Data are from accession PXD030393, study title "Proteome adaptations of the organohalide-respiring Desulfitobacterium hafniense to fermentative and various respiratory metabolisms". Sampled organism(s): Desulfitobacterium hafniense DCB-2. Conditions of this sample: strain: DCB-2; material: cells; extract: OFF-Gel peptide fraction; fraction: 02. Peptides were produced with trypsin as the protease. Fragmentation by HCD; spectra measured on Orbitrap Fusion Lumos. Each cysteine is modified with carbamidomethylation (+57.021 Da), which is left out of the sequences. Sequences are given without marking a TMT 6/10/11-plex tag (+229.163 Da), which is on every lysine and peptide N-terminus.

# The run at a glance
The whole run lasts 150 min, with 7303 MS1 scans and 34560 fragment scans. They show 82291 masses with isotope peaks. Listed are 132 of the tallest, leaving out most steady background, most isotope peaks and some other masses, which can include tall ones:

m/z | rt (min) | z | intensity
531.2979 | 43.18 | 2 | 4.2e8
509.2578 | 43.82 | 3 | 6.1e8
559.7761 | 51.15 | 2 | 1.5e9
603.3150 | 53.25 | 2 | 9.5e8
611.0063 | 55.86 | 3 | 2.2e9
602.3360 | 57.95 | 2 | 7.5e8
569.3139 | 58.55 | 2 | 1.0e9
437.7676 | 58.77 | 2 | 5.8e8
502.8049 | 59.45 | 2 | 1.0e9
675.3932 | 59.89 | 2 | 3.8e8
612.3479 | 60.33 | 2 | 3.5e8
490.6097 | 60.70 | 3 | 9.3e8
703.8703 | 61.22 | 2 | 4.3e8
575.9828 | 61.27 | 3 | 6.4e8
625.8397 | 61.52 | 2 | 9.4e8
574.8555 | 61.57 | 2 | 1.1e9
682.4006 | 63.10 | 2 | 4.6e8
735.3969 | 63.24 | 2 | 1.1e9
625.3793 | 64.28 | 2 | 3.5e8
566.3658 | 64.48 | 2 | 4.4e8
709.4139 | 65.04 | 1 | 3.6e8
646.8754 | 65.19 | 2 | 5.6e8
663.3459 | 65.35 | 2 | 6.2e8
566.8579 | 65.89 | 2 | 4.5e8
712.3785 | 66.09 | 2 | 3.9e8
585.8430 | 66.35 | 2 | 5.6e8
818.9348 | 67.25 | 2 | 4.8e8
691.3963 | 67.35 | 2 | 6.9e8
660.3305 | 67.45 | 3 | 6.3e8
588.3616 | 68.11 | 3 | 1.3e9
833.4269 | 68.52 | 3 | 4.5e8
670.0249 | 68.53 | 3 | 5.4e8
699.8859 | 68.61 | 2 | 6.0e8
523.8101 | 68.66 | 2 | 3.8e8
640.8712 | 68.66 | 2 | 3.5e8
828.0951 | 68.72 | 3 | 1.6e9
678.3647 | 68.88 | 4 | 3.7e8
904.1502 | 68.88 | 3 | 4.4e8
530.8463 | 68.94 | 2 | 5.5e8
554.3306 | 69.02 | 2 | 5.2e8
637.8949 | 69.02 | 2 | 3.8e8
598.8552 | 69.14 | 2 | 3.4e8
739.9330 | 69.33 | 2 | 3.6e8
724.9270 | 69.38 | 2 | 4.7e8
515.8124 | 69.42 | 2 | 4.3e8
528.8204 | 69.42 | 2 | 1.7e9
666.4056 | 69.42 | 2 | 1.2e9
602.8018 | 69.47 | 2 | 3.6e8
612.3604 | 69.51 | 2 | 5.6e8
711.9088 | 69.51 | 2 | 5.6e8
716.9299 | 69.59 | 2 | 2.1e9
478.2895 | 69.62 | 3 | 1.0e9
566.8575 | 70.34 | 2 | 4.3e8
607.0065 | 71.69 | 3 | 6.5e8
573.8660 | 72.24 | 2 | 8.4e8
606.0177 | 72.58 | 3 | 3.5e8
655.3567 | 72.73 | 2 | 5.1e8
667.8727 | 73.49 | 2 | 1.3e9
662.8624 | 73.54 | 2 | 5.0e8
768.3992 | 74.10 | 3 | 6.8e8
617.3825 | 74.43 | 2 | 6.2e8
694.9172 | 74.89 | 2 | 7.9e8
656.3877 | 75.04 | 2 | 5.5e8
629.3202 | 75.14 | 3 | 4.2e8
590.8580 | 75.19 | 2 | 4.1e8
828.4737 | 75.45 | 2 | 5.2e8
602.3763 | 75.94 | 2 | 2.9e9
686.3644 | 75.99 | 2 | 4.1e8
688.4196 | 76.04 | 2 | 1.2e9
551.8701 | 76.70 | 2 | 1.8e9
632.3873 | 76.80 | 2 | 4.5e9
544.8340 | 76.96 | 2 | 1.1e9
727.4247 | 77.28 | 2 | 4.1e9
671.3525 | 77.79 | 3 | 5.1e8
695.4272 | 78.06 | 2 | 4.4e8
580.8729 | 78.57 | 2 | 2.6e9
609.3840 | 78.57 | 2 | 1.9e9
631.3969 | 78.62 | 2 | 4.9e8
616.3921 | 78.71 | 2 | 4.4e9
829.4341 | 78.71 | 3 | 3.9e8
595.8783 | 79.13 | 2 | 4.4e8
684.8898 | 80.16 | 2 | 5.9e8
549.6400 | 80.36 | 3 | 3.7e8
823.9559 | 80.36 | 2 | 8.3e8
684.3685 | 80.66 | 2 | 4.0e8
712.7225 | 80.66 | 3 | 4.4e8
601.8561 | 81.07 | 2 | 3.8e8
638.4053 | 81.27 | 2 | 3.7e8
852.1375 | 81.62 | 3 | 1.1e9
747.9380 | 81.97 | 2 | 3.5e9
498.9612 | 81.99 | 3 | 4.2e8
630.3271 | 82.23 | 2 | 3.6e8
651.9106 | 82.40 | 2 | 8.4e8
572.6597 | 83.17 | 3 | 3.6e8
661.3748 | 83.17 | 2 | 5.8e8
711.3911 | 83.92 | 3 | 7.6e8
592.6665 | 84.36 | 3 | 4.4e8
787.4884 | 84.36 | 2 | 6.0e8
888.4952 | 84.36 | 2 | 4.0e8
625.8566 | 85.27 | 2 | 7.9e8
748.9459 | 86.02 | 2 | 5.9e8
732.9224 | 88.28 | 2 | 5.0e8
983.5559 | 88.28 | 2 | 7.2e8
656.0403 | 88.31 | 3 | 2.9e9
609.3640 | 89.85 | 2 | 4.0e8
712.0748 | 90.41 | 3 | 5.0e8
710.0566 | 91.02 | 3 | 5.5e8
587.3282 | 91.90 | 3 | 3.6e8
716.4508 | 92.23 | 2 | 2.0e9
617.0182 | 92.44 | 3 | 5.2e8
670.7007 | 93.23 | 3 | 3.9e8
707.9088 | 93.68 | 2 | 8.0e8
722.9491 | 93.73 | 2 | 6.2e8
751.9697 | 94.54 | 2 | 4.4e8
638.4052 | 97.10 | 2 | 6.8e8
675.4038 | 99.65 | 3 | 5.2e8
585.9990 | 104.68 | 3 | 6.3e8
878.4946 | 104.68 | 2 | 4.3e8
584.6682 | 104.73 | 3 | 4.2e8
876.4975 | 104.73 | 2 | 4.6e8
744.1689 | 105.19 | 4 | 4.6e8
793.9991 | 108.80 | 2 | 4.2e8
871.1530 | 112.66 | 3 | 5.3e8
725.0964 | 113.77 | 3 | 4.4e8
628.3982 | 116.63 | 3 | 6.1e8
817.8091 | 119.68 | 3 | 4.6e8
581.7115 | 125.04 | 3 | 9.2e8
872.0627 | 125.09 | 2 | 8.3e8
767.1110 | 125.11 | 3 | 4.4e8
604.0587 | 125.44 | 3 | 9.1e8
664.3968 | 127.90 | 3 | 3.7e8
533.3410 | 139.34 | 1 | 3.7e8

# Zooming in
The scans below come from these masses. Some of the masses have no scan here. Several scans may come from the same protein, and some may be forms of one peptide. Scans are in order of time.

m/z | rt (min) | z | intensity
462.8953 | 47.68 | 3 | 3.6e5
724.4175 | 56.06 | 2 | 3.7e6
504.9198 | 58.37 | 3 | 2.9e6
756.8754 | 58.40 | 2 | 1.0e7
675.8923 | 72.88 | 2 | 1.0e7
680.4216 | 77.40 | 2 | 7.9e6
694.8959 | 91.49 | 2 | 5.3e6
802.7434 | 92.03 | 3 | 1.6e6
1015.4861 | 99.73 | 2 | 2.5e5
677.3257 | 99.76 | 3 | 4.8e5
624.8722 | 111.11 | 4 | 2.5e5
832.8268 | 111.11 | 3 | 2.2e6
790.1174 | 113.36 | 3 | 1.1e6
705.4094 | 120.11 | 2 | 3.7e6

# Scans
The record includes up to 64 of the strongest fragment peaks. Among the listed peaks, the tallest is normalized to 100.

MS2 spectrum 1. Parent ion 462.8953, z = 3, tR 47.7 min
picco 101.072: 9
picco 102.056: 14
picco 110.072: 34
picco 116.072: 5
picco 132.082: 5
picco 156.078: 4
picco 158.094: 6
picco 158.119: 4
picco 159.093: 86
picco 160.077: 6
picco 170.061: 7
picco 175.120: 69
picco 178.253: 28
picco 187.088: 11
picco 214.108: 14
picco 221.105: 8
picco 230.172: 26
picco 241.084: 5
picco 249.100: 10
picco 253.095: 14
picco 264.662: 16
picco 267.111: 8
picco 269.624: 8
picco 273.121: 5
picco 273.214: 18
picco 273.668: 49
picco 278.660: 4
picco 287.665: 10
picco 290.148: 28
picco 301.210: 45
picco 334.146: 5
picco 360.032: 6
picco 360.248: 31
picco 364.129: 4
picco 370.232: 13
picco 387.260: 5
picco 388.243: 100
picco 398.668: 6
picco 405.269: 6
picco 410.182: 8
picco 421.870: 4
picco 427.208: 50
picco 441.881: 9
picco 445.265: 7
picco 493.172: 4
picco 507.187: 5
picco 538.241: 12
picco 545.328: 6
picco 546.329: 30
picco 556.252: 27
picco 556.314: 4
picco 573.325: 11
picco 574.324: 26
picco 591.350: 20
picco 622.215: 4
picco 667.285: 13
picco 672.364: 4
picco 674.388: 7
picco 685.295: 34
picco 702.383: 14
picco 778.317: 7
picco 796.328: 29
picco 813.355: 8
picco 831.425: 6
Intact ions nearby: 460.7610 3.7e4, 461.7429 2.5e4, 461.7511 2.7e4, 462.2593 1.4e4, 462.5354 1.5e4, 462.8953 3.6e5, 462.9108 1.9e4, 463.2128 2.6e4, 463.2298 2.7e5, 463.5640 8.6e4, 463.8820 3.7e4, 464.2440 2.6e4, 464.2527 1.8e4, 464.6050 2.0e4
Fragment assignments:
immonium Q: 101.072
immonium E: 102.056
immonium H: 110.072
y1-NH3: 158.094
immonium W: 159.093
y1: 175.120
y3²⁺: 214.108
intact tag: 230.172
internal-EH-H2O: 249.100
internal-HD: 253.095
internal-EH: 267.111
y4-H2O²⁺: 269.624
y2-NH3: 273.121
a1: 273.214
y2: 290.148
b1: 301.210
y5-H2O²⁺: 334.146
a2: 360.248
b2-H2O: 370.232
b2: 388.243
y6-NH3²⁺: 398.668
y3-NH3: 410.182
y3: 427.208
y4-H2O: 538.241
a3: 546.329
y4: 556.252
b3-H2O: 556.314
b3: 574.324
y5-H2O: 667.285
a4: 674.388
y5: 685.295
b4: 702.383
y6-NH3: 796.328
y6: 813.355
b5: 831.425
What it could be:
* ASWQEEHDR: very high, 99%

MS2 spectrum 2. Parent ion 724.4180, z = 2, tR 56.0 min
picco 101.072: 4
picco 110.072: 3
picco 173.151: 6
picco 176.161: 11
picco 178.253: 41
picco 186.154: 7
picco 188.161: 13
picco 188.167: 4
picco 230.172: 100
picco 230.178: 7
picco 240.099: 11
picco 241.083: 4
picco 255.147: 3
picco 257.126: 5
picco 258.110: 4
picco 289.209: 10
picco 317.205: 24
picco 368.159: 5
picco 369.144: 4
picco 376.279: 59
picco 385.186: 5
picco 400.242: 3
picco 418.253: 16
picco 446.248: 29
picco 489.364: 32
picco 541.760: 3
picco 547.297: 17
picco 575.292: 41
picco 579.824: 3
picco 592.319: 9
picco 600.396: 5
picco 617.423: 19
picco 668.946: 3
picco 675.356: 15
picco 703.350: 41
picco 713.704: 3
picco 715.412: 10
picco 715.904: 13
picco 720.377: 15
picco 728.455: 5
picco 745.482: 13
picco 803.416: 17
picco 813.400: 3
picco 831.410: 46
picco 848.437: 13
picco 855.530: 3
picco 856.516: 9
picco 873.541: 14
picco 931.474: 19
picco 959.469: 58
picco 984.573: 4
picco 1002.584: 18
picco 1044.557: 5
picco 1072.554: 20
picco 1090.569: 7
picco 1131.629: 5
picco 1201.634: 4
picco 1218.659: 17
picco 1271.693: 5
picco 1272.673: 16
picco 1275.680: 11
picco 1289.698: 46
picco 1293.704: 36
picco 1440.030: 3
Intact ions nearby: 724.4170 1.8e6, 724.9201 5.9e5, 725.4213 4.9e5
Fragment assignments:
immonium Q: 101.072
intact tag: 230.172
internal-EQ-H2O: 240.099
internal-QQ: 257.126
internal-EQ: 258.110
a1: 289.209
b1: 317.205
y1: 376.279
internal-QQQ: 385.186
a2: 418.253
b2: 446.248
y2: 489.364
a3: 547.297
b3: 575.292
y3-NH3: 600.396
y3: 617.423
a4: 675.356
b4: 703.350
prec-H2O²⁺: 715.412
prec-NH3²⁺: 715.904
y4-NH3: 728.455
y4: 745.482
a5: 803.416
b5-H2O: 813.400
b5: 831.410
y5-NH3: 856.516
y5: 873.541
a6: 931.474
b6: 959.469
y6-H2O: 984.573
y6: 1002.584
a7: 1044.557
b7: 1072.554
y7: 1131.629
What it could be:
* SEEQQQLK: very high, 99%

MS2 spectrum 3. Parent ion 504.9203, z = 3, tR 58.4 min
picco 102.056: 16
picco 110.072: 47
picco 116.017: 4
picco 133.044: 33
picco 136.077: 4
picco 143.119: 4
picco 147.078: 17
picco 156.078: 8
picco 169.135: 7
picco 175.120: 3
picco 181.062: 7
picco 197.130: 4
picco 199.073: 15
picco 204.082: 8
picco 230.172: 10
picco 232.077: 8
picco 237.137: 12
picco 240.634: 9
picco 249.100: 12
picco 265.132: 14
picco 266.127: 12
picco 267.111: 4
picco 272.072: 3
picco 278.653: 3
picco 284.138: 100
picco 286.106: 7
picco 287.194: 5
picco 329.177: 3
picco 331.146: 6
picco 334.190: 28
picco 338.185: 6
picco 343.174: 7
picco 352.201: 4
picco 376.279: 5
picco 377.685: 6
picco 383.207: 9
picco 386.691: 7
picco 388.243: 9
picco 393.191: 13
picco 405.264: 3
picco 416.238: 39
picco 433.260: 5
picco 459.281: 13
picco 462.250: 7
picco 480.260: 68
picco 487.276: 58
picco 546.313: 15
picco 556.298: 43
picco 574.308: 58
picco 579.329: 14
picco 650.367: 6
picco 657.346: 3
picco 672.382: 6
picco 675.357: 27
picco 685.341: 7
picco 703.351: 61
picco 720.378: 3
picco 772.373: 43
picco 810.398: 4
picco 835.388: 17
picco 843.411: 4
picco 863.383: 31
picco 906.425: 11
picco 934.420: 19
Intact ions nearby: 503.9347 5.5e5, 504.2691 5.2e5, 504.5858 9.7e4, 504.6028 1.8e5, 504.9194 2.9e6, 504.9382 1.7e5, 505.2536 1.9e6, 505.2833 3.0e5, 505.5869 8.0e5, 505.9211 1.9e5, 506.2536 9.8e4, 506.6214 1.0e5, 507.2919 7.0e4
Fragment assignments:
immonium E: 102.056
immonium H: 110.072
immonium C(cam): 133.044
y1: 147.078
internal-VP-CO: 169.135
internal-VP: 197.130
internal-CA-CO: 204.082
intact tag: 230.172
internal-CA: 232.077
internal-VH: 237.137
y4²⁺: 240.634
y2-H2O: 266.127
y2-NH3: 267.111
y2: 284.138
b1: 287.194
internal-CAV: 331.146
internal-PVH: 334.190
y3: 383.207
a2: 388.243
b2: 416.238
internal-VPVH: 433.260
a3: 459.281
y4-H2O: 462.250
y4: 480.260
b3: 487.276
a4: 546.313
b4-H2O: 556.298
b4: 574.308
y5: 579.329
y6: 650.367
a5: 675.357
b5-H2O: 685.341
b5: 703.351
y7: 810.398
a6: 835.388
b6: 863.383
a7: 906.425
b7: 934.420
What it could be:
* GEASECAVPVHQ: very high, 99%

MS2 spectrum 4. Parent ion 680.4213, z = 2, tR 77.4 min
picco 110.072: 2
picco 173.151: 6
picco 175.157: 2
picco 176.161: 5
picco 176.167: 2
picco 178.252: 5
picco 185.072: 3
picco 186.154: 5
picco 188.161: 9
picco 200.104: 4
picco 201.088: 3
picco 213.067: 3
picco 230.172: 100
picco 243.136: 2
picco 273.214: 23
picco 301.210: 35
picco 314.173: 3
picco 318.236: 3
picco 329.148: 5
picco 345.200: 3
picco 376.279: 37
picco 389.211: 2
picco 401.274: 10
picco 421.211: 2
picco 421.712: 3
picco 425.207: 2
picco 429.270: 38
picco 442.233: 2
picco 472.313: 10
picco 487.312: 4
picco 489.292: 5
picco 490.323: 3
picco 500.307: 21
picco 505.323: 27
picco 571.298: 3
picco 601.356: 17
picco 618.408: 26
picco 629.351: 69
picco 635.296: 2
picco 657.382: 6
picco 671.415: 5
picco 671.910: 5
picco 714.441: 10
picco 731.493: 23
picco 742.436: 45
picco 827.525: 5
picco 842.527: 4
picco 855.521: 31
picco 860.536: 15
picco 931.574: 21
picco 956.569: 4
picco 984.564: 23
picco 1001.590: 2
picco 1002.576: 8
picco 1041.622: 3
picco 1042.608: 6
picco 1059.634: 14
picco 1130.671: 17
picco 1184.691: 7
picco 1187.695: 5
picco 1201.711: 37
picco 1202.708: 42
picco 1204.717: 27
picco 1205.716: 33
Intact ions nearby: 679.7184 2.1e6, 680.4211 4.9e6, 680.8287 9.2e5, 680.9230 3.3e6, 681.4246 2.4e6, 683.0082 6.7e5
Fragment assignments:
internal-QA: 200.104
internal-AE: 201.088
intact tag: 230.172
internal-EL: 243.136
a1: 273.214
b1: 301.210
internal-AEL: 314.173
internal-QAE: 329.148
y1: 376.279
a2: 401.274
b2: 429.270
internal-QAEL: 442.233
a3: 472.313
y2-H2O: 487.312
b3: 500.307
y2: 505.323
a4: 601.356
y3: 618.408
b4: 629.351
prec-H2O²⁺: 671.415
prec-NH3²⁺: 671.910
a5: 714.441
y4: 731.493
b5: 742.436
a6: 827.525
y5-H2O: 842.527
b6: 855.521
y5: 860.536
y6: 931.574
a7: 956.569
b7: 984.564
y7-H2O: 1041.622
y7-NH3: 1042.608
y7: 1059.634
What it could be:
* AQAELLEK: very high, 99%

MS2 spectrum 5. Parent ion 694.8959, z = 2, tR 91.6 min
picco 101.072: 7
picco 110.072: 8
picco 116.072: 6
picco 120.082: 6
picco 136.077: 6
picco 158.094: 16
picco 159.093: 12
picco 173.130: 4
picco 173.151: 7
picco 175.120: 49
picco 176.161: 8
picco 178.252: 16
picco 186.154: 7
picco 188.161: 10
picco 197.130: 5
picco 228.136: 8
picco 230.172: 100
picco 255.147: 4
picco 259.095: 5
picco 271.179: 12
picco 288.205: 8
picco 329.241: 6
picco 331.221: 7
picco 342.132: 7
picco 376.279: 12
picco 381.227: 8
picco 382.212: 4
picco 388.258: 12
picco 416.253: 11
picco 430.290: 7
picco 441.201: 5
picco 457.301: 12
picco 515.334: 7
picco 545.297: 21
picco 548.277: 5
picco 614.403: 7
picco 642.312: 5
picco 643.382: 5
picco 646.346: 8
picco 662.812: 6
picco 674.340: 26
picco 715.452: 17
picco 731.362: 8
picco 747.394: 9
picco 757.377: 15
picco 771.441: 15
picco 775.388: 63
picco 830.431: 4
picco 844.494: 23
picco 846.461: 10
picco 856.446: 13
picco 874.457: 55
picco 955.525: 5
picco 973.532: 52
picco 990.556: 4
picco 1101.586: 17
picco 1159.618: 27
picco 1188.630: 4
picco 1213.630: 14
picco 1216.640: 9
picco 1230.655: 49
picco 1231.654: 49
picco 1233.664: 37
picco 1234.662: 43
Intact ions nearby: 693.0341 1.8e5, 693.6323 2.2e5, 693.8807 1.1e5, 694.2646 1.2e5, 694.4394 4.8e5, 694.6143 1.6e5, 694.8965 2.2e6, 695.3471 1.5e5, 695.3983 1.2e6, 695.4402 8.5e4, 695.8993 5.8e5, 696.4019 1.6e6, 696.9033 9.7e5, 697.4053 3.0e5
Fragment assignments:
immonium Q: 101.072
y1-NH3: 158.094
immonium W: 159.093
y1: 175.120
internal-VQ: 228.136
intact tag: 230.172
internal-EE: 259.095
y2-NH3: 271.179
y2: 288.205
a1: 388.258
b1: 416.253
y4: 515.334
b2: 545.297
y5: 614.403
a3: 646.346
b3: 674.340
y6: 715.452
a4: 747.394
b4-H2O: 757.377
b4: 775.388
y7: 844.494
a5: 846.461
b5-H2O: 856.446
b5: 874.457
b6-H2O: 955.525
b6: 973.532
b7: 1101.586
What it could be:
* WEETVVQLR: very high, 99%

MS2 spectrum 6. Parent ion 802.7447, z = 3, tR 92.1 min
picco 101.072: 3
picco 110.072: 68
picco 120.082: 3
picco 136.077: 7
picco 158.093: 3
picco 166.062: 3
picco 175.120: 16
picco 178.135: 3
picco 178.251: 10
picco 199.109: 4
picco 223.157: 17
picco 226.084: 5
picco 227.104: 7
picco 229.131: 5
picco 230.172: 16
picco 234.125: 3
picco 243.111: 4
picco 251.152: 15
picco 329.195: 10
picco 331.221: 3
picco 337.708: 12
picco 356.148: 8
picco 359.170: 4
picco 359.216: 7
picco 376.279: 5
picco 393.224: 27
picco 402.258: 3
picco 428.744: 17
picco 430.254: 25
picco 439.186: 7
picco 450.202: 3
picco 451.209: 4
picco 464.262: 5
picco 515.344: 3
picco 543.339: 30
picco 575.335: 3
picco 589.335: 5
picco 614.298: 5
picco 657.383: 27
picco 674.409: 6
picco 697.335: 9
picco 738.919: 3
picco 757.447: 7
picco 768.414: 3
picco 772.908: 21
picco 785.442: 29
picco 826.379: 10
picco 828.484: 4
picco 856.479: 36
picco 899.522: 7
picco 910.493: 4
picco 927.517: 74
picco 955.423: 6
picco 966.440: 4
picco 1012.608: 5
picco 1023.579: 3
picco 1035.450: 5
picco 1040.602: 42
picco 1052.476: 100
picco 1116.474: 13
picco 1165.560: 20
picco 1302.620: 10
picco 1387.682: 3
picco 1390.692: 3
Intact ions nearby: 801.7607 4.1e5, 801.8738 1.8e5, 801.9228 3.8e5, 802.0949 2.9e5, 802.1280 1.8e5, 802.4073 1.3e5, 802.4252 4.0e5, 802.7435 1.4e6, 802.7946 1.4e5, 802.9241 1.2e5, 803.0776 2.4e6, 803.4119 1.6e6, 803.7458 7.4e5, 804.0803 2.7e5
Fragment assignments:
immonium Q: 101.072
immonium H: 110.072
immonium F: 120.082
immonium Y: 136.077
y1-NH3: 158.093
y1: 175.120
internal-PE-CO: 199.109
internal-LH-CO: 223.157
internal-PE: 227.104
intact tag: 230.172
internal-NQ: 243.111
internal-LH: 251.152
a1: 331.221
internal-PEE: 356.148
b1: 359.216
internal-AALH: 393.224
a2: 402.258
b2: 430.254
y3-NH3: 450.202
a3: 515.344
b3: 543.339
b9²⁺: 589.335
y4: 614.298
b4: 657.383
y5-CH4SO: 697.335
a5: 757.447
b5-NH3: 768.414
b5: 785.442
y6-CH4SO: 826.379
a6: 828.484
b6: 856.479
a7: 899.522
b7-NH3: 910.493
b7: 927.517
y7-CH4SO: 955.423
a8: 1012.608
b8-NH3: 1023.579
b8: 1040.602
y8-CH4SO: 1052.476
y8: 1116.474
y9-CH4SO: 1165.560
y10-CH4SO: 1302.620
What it could be:
* EALNQAALHLPEEM(+15.99)FYER: very high, 99%

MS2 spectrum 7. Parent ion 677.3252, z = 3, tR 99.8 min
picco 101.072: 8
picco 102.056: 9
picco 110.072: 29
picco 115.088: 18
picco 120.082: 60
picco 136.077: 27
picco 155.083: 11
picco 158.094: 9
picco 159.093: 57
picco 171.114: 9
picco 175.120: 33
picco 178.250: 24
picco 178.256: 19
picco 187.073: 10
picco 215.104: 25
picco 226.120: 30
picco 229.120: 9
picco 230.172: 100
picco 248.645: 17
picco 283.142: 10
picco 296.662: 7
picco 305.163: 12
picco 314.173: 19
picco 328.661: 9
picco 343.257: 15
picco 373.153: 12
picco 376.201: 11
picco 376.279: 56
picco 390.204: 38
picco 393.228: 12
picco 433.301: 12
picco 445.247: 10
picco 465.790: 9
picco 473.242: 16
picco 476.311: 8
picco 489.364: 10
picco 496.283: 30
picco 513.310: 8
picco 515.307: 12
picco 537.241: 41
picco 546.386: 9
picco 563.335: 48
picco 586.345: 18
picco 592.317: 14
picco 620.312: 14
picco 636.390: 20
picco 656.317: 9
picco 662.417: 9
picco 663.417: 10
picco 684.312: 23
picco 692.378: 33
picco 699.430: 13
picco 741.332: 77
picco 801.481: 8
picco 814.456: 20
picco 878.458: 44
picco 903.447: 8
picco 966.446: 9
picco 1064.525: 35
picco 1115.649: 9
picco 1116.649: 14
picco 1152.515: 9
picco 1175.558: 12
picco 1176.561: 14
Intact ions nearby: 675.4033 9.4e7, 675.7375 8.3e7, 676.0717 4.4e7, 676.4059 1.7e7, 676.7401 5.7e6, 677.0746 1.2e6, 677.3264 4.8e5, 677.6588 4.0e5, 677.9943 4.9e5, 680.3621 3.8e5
Fragment assignments:
immonium Q: 101.072
immonium E: 102.056
immonium F: 120.082
internal-GP: 155.083
y1-NH3: 158.094
immonium W: 159.093
internal-GI: 171.114
y1: 175.120
internal-GE: 187.073
internal-PQ: 226.120
intact tag: 230.172
internal-GPQ: 283.142
y2-NH3: 305.163
internal-GEW: 373.153
y3-NH3: 376.201
b1: 390.204
y3: 393.228
b2-CH4SO: 473.242
b2: 537.241
y5: 563.335
b3-CH4SO: 620.312
a3: 656.317
b3: 684.312
y6: 692.378
b4: 741.332
y7: 878.458
b6: 966.446
y9: 1064.525
b8: 1152.515
y10-NH3: 1175.558
y10-NH3 13C: 1176.561
What it could be:
* CM(+15.99)FGPQGEWEGIAFR: very high, 99%

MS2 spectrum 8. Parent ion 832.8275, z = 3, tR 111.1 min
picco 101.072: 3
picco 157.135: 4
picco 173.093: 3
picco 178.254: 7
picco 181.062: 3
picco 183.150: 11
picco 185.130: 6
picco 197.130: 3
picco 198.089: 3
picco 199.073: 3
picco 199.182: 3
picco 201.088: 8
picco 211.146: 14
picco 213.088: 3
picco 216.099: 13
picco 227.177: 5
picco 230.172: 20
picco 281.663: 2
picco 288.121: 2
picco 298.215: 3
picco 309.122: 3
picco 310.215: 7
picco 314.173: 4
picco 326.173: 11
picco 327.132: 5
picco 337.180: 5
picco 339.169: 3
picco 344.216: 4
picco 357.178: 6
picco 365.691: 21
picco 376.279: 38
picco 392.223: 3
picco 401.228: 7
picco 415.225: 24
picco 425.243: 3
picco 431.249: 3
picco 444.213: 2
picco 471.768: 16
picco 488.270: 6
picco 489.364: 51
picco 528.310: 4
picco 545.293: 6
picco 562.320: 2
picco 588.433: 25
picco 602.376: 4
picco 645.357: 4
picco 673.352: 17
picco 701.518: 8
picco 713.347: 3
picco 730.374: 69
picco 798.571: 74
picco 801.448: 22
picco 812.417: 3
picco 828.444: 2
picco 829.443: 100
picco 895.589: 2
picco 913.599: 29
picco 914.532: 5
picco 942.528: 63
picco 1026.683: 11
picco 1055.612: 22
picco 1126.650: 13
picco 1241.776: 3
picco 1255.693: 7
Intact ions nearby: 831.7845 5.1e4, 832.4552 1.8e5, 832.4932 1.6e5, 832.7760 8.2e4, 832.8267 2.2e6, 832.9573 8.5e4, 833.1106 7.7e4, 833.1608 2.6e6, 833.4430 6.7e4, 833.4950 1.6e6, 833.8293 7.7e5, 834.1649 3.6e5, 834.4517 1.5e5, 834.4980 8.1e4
Fragment assignments:
immonium Q: 101.072
internal-LA-CO: 157.135
internal-AE-CO: 173.093
internal-PL-CO: 183.150
internal-LA: 185.130
internal-SQ-H2O: 198.089
internal-IL-CO: 199.182
internal-AE: 201.088
internal-PL: 211.146
internal-DP: 213.088
internal-SQ: 216.099
internal-IL: 227.177
intact tag: 230.172
internal-AES: 288.121
internal-ILA: 298.215
internal-PLV: 310.215
internal-LAE: 314.173
internal-IDP: 326.173
b1: 344.216
internal-QID: 357.178
y1: 376.279
internal-DPLV: 425.243
b2: 431.249
internal-SQID: 444.213
b3: 488.270
y2: 489.364
b4: 545.293
y3: 588.433
a5: 645.357
b5: 673.352
y4: 701.518
b6-NH3: 713.347
b6: 730.374
y5: 798.571
a7: 801.448
b7-NH3: 812.417
b7: 829.443
y6-H2O: 895.589
y6: 913.599
a8: 914.532
b8: 942.528
y7: 1026.683
b9: 1055.612
b10: 1126.650
y9: 1241.776
b11: 1255.693
What it could be:
* NSGGQGVILAESQIDPLVLK: very high, 99%

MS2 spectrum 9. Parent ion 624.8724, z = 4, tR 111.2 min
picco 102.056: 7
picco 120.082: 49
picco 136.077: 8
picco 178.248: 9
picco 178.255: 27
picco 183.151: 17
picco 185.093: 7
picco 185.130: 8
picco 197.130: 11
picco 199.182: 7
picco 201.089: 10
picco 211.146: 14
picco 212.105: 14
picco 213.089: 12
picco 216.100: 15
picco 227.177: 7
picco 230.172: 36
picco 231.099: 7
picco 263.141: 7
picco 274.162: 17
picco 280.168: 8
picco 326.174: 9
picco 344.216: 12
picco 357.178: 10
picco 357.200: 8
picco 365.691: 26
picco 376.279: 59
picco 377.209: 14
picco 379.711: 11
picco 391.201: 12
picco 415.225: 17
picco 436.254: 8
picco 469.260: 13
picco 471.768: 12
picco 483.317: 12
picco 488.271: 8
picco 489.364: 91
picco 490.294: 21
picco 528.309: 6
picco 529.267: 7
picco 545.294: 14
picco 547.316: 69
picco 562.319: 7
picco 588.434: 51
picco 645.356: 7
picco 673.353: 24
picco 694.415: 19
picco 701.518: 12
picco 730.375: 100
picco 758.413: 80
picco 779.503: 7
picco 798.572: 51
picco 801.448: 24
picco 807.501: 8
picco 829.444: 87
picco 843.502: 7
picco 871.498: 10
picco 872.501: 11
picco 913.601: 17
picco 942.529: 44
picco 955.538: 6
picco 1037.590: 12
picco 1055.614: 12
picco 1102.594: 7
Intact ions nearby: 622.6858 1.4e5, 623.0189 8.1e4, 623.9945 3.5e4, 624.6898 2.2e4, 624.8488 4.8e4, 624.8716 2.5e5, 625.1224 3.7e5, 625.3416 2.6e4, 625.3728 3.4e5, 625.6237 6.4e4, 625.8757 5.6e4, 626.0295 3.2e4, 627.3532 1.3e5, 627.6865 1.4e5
Same neutral mass as scan 8, in a different charge state and at about the same time. Shared peaks include scan 8's b8, b9, y1, y2, y3, y4, y5 and y6.
Fragment assignments:
immonium E: 102.056
internal-PL-CO: 183.151
internal-DP-CO: 185.093
internal-LA: 185.130
internal-IL-CO: 199.182
internal-AE: 201.089
internal-PL: 211.146
internal-DP: 213.089
internal-SQ: 216.100
internal-IL: 227.177
intact tag: 230.172
internal-IDP: 326.174
b1: 344.216
internal-QID: 357.178
y1: 376.279
b3: 488.271
y2: 489.364
b4: 545.294
y3: 588.434
a5: 645.356
b5: 673.353
y4: 701.518
b6: 730.375
y5: 798.572
a7: 801.448
b7: 829.444
y6: 913.601
b8: 942.529
b9: 1055.614
What it could be:
* NSGGQGVILAESQIDPLVLK: very high, 99%

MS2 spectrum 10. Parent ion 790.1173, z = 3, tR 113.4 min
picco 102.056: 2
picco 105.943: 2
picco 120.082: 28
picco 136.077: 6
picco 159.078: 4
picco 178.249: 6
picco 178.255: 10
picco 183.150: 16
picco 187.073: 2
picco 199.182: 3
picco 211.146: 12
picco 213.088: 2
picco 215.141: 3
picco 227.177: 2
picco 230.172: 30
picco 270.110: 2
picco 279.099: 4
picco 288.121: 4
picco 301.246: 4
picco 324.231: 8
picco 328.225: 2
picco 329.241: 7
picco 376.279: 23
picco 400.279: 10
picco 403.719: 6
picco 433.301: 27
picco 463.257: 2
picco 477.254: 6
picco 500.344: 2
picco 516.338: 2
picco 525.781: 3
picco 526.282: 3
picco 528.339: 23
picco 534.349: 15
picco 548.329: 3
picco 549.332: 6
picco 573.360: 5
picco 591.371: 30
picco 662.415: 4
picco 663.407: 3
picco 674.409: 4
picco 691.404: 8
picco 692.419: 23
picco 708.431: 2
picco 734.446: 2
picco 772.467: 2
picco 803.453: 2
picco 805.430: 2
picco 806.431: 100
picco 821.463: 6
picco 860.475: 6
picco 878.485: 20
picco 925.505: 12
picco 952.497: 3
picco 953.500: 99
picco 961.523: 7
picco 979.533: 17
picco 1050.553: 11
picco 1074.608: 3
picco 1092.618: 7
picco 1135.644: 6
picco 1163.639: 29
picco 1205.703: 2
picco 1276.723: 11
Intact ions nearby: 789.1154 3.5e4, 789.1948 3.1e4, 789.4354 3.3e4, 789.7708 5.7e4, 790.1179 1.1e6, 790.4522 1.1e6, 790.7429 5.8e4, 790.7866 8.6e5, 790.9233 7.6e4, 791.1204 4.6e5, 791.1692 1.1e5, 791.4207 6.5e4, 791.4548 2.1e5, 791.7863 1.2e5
Fragment assignments:
immonium E: 102.056
immonium F: 120.082
immonium Y: 136.077
internal-TG: 159.078
internal-PI-CO: 183.150
internal-GE: 187.073
internal-IL-CO: 199.182
internal-PI: 211.146
internal-IT: 215.141
internal-IL: 227.177
intact tag: 230.172
internal-TGE-H2O: 270.110
internal-YD: 279.099
internal-TGE: 288.121
a1: 301.246
internal-PIL: 324.231
internal-LIT: 328.225
b1: 329.241
y1: 376.279
b2: 400.279
y2: 433.301
a3: 500.344
y3-H2O: 516.338
b3: 528.339
y3: 534.349
y4-H2O: 573.360
y4: 591.371
a4: 663.407
y5-H2O: 674.409
b4: 691.404
y5: 692.419
y12²⁺: 708.431
y6-H2O: 803.453
b5: 806.431
y6: 821.463
y7-H2O: 860.475
y7: 878.485
a6: 925.505
b6: 953.500
y8-H2O: 961.523
y8: 979.533
b7: 1050.553
y9-H2O: 1074.608
y9: 1092.618
a8: 1135.644
b8: 1163.639
y10: 1205.703
b9: 1276.723
What it could be:
* VAQYDFPILITGETGTGK: very high, 99%

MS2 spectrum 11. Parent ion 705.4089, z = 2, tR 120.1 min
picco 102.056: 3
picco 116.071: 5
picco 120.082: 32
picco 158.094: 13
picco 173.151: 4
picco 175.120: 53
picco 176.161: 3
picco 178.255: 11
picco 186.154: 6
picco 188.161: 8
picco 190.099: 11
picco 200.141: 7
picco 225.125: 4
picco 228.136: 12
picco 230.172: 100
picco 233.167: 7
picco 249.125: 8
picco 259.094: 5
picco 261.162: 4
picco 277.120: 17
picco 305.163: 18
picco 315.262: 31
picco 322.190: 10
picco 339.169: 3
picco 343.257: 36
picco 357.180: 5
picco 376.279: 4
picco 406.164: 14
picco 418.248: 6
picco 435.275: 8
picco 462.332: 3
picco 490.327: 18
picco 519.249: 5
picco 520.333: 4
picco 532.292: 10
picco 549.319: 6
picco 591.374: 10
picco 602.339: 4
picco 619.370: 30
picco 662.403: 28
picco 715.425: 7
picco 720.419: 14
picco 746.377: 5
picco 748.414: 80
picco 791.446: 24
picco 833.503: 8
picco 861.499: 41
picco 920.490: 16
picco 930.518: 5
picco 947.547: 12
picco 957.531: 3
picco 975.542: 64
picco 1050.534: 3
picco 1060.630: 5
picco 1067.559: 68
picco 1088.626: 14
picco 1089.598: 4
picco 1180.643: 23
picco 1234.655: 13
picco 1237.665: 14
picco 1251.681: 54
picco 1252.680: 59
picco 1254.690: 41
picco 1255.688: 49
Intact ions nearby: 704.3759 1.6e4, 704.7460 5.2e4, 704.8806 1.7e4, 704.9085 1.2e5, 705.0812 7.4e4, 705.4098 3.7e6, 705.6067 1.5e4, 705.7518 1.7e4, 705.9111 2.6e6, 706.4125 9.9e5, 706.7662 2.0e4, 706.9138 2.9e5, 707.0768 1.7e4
Fragment assignments:
immonium E: 102.056
immonium F: 120.082
y1-NH3: 158.094
y1: 175.120
internal-LN-CO: 200.141
internal-LN: 228.136
intact tag: 230.172
internal-LF-CO: 233.167
internal-FE-CO: 249.125
internal-EE: 259.094
internal-LF: 261.162
internal-FE: 277.120
y2-NH3: 305.163
a1: 315.262
y2: 322.190
internal-ELN-H2O: 339.169
b1: 343.257
internal-ELN: 357.180
internal-FEE: 406.164
y3-NH3: 418.248
y3: 435.275
a2: 462.332
b2: 490.327
internal-FEEL: 519.249
y4-NH3: 532.292
y4: 549.319
a3: 591.374
b3: 619.370
y5: 662.403
a4: 720.419
b4: 748.414
y6: 791.446
a5: 833.503
b5: 861.499
y7: 920.490
a6: 947.547
b6-H2O: 957.531
b6: 975.542
y8-NH3: 1050.534
a7: 1060.630
y8: 1067.559
b7: 1088.626
What it could be:
* IFEELNLFR: very high, 99%

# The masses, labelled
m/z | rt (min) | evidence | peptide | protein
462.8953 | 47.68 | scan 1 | ASWQEEHDR | Single-stranded-DNA-specific exonuclease RecJ (B8FQU1)
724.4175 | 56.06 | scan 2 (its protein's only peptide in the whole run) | SEEQQQLK | Secretion protein HlyD family protein (B8FRD8) (rests on one peptide)
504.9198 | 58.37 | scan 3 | GEASECAVPVHQ | Molybdenum cofactor synthesis domain protein (B8FNT4)
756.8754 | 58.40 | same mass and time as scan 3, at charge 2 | GEASECAVPVHQ | Molybdenum cofactor synthesis domain protein (B8FNT4)
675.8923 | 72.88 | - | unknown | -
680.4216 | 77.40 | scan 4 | AQAELLEK | Single-stranded-DNA-specific exonuclease RecJ (B8FQU1)
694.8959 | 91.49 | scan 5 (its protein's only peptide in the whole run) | WEETVVQLR | coaE (rests on one peptide)
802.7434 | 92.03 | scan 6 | EALNQAALHLPEEM(+15.99)FYER | Single-stranded-DNA-specific exonuclease RecJ (B8FQU1)
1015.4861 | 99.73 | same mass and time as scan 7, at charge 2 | CM(+15.99)FGPQGEWEGIAFR | Single-stranded-DNA-specific exonuclease RecJ (B8FQU1)
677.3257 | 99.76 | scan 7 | CM(+15.99)FGPQGEWEGIAFR | Single-stranded-DNA-specific exonuclease RecJ (B8FQU1)
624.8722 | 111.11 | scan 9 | NSGGQGVILAESQIDPLVLK | Single-stranded-DNA-specific exonuclease RecJ (B8FQU1)
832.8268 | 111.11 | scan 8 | NSGGQGVILAESQIDPLVLK | Single-stranded-DNA-specific exonuclease RecJ (B8FQU1)
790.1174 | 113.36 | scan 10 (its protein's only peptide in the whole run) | VAQYDFPILITGETGTGK | Sigma54 specific transcriptional regulator, Fis family (B8G299) (rests on one peptide)
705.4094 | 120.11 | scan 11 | IFEELNLFR | Single-stranded-DNA-specific exonuclease RecJ (B8FQU1)

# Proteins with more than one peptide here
- Scans 1, 4, 6, 7, 8, 9 and 11: 6 peptides of Single-stranded-DNA-specific exonuclease RecJ (Dhaf_3611, B8FQU1). These scans cover residues 410-417, 439-456, 513-527, 569-577, 668-687 and 733-741 of its 801 residues.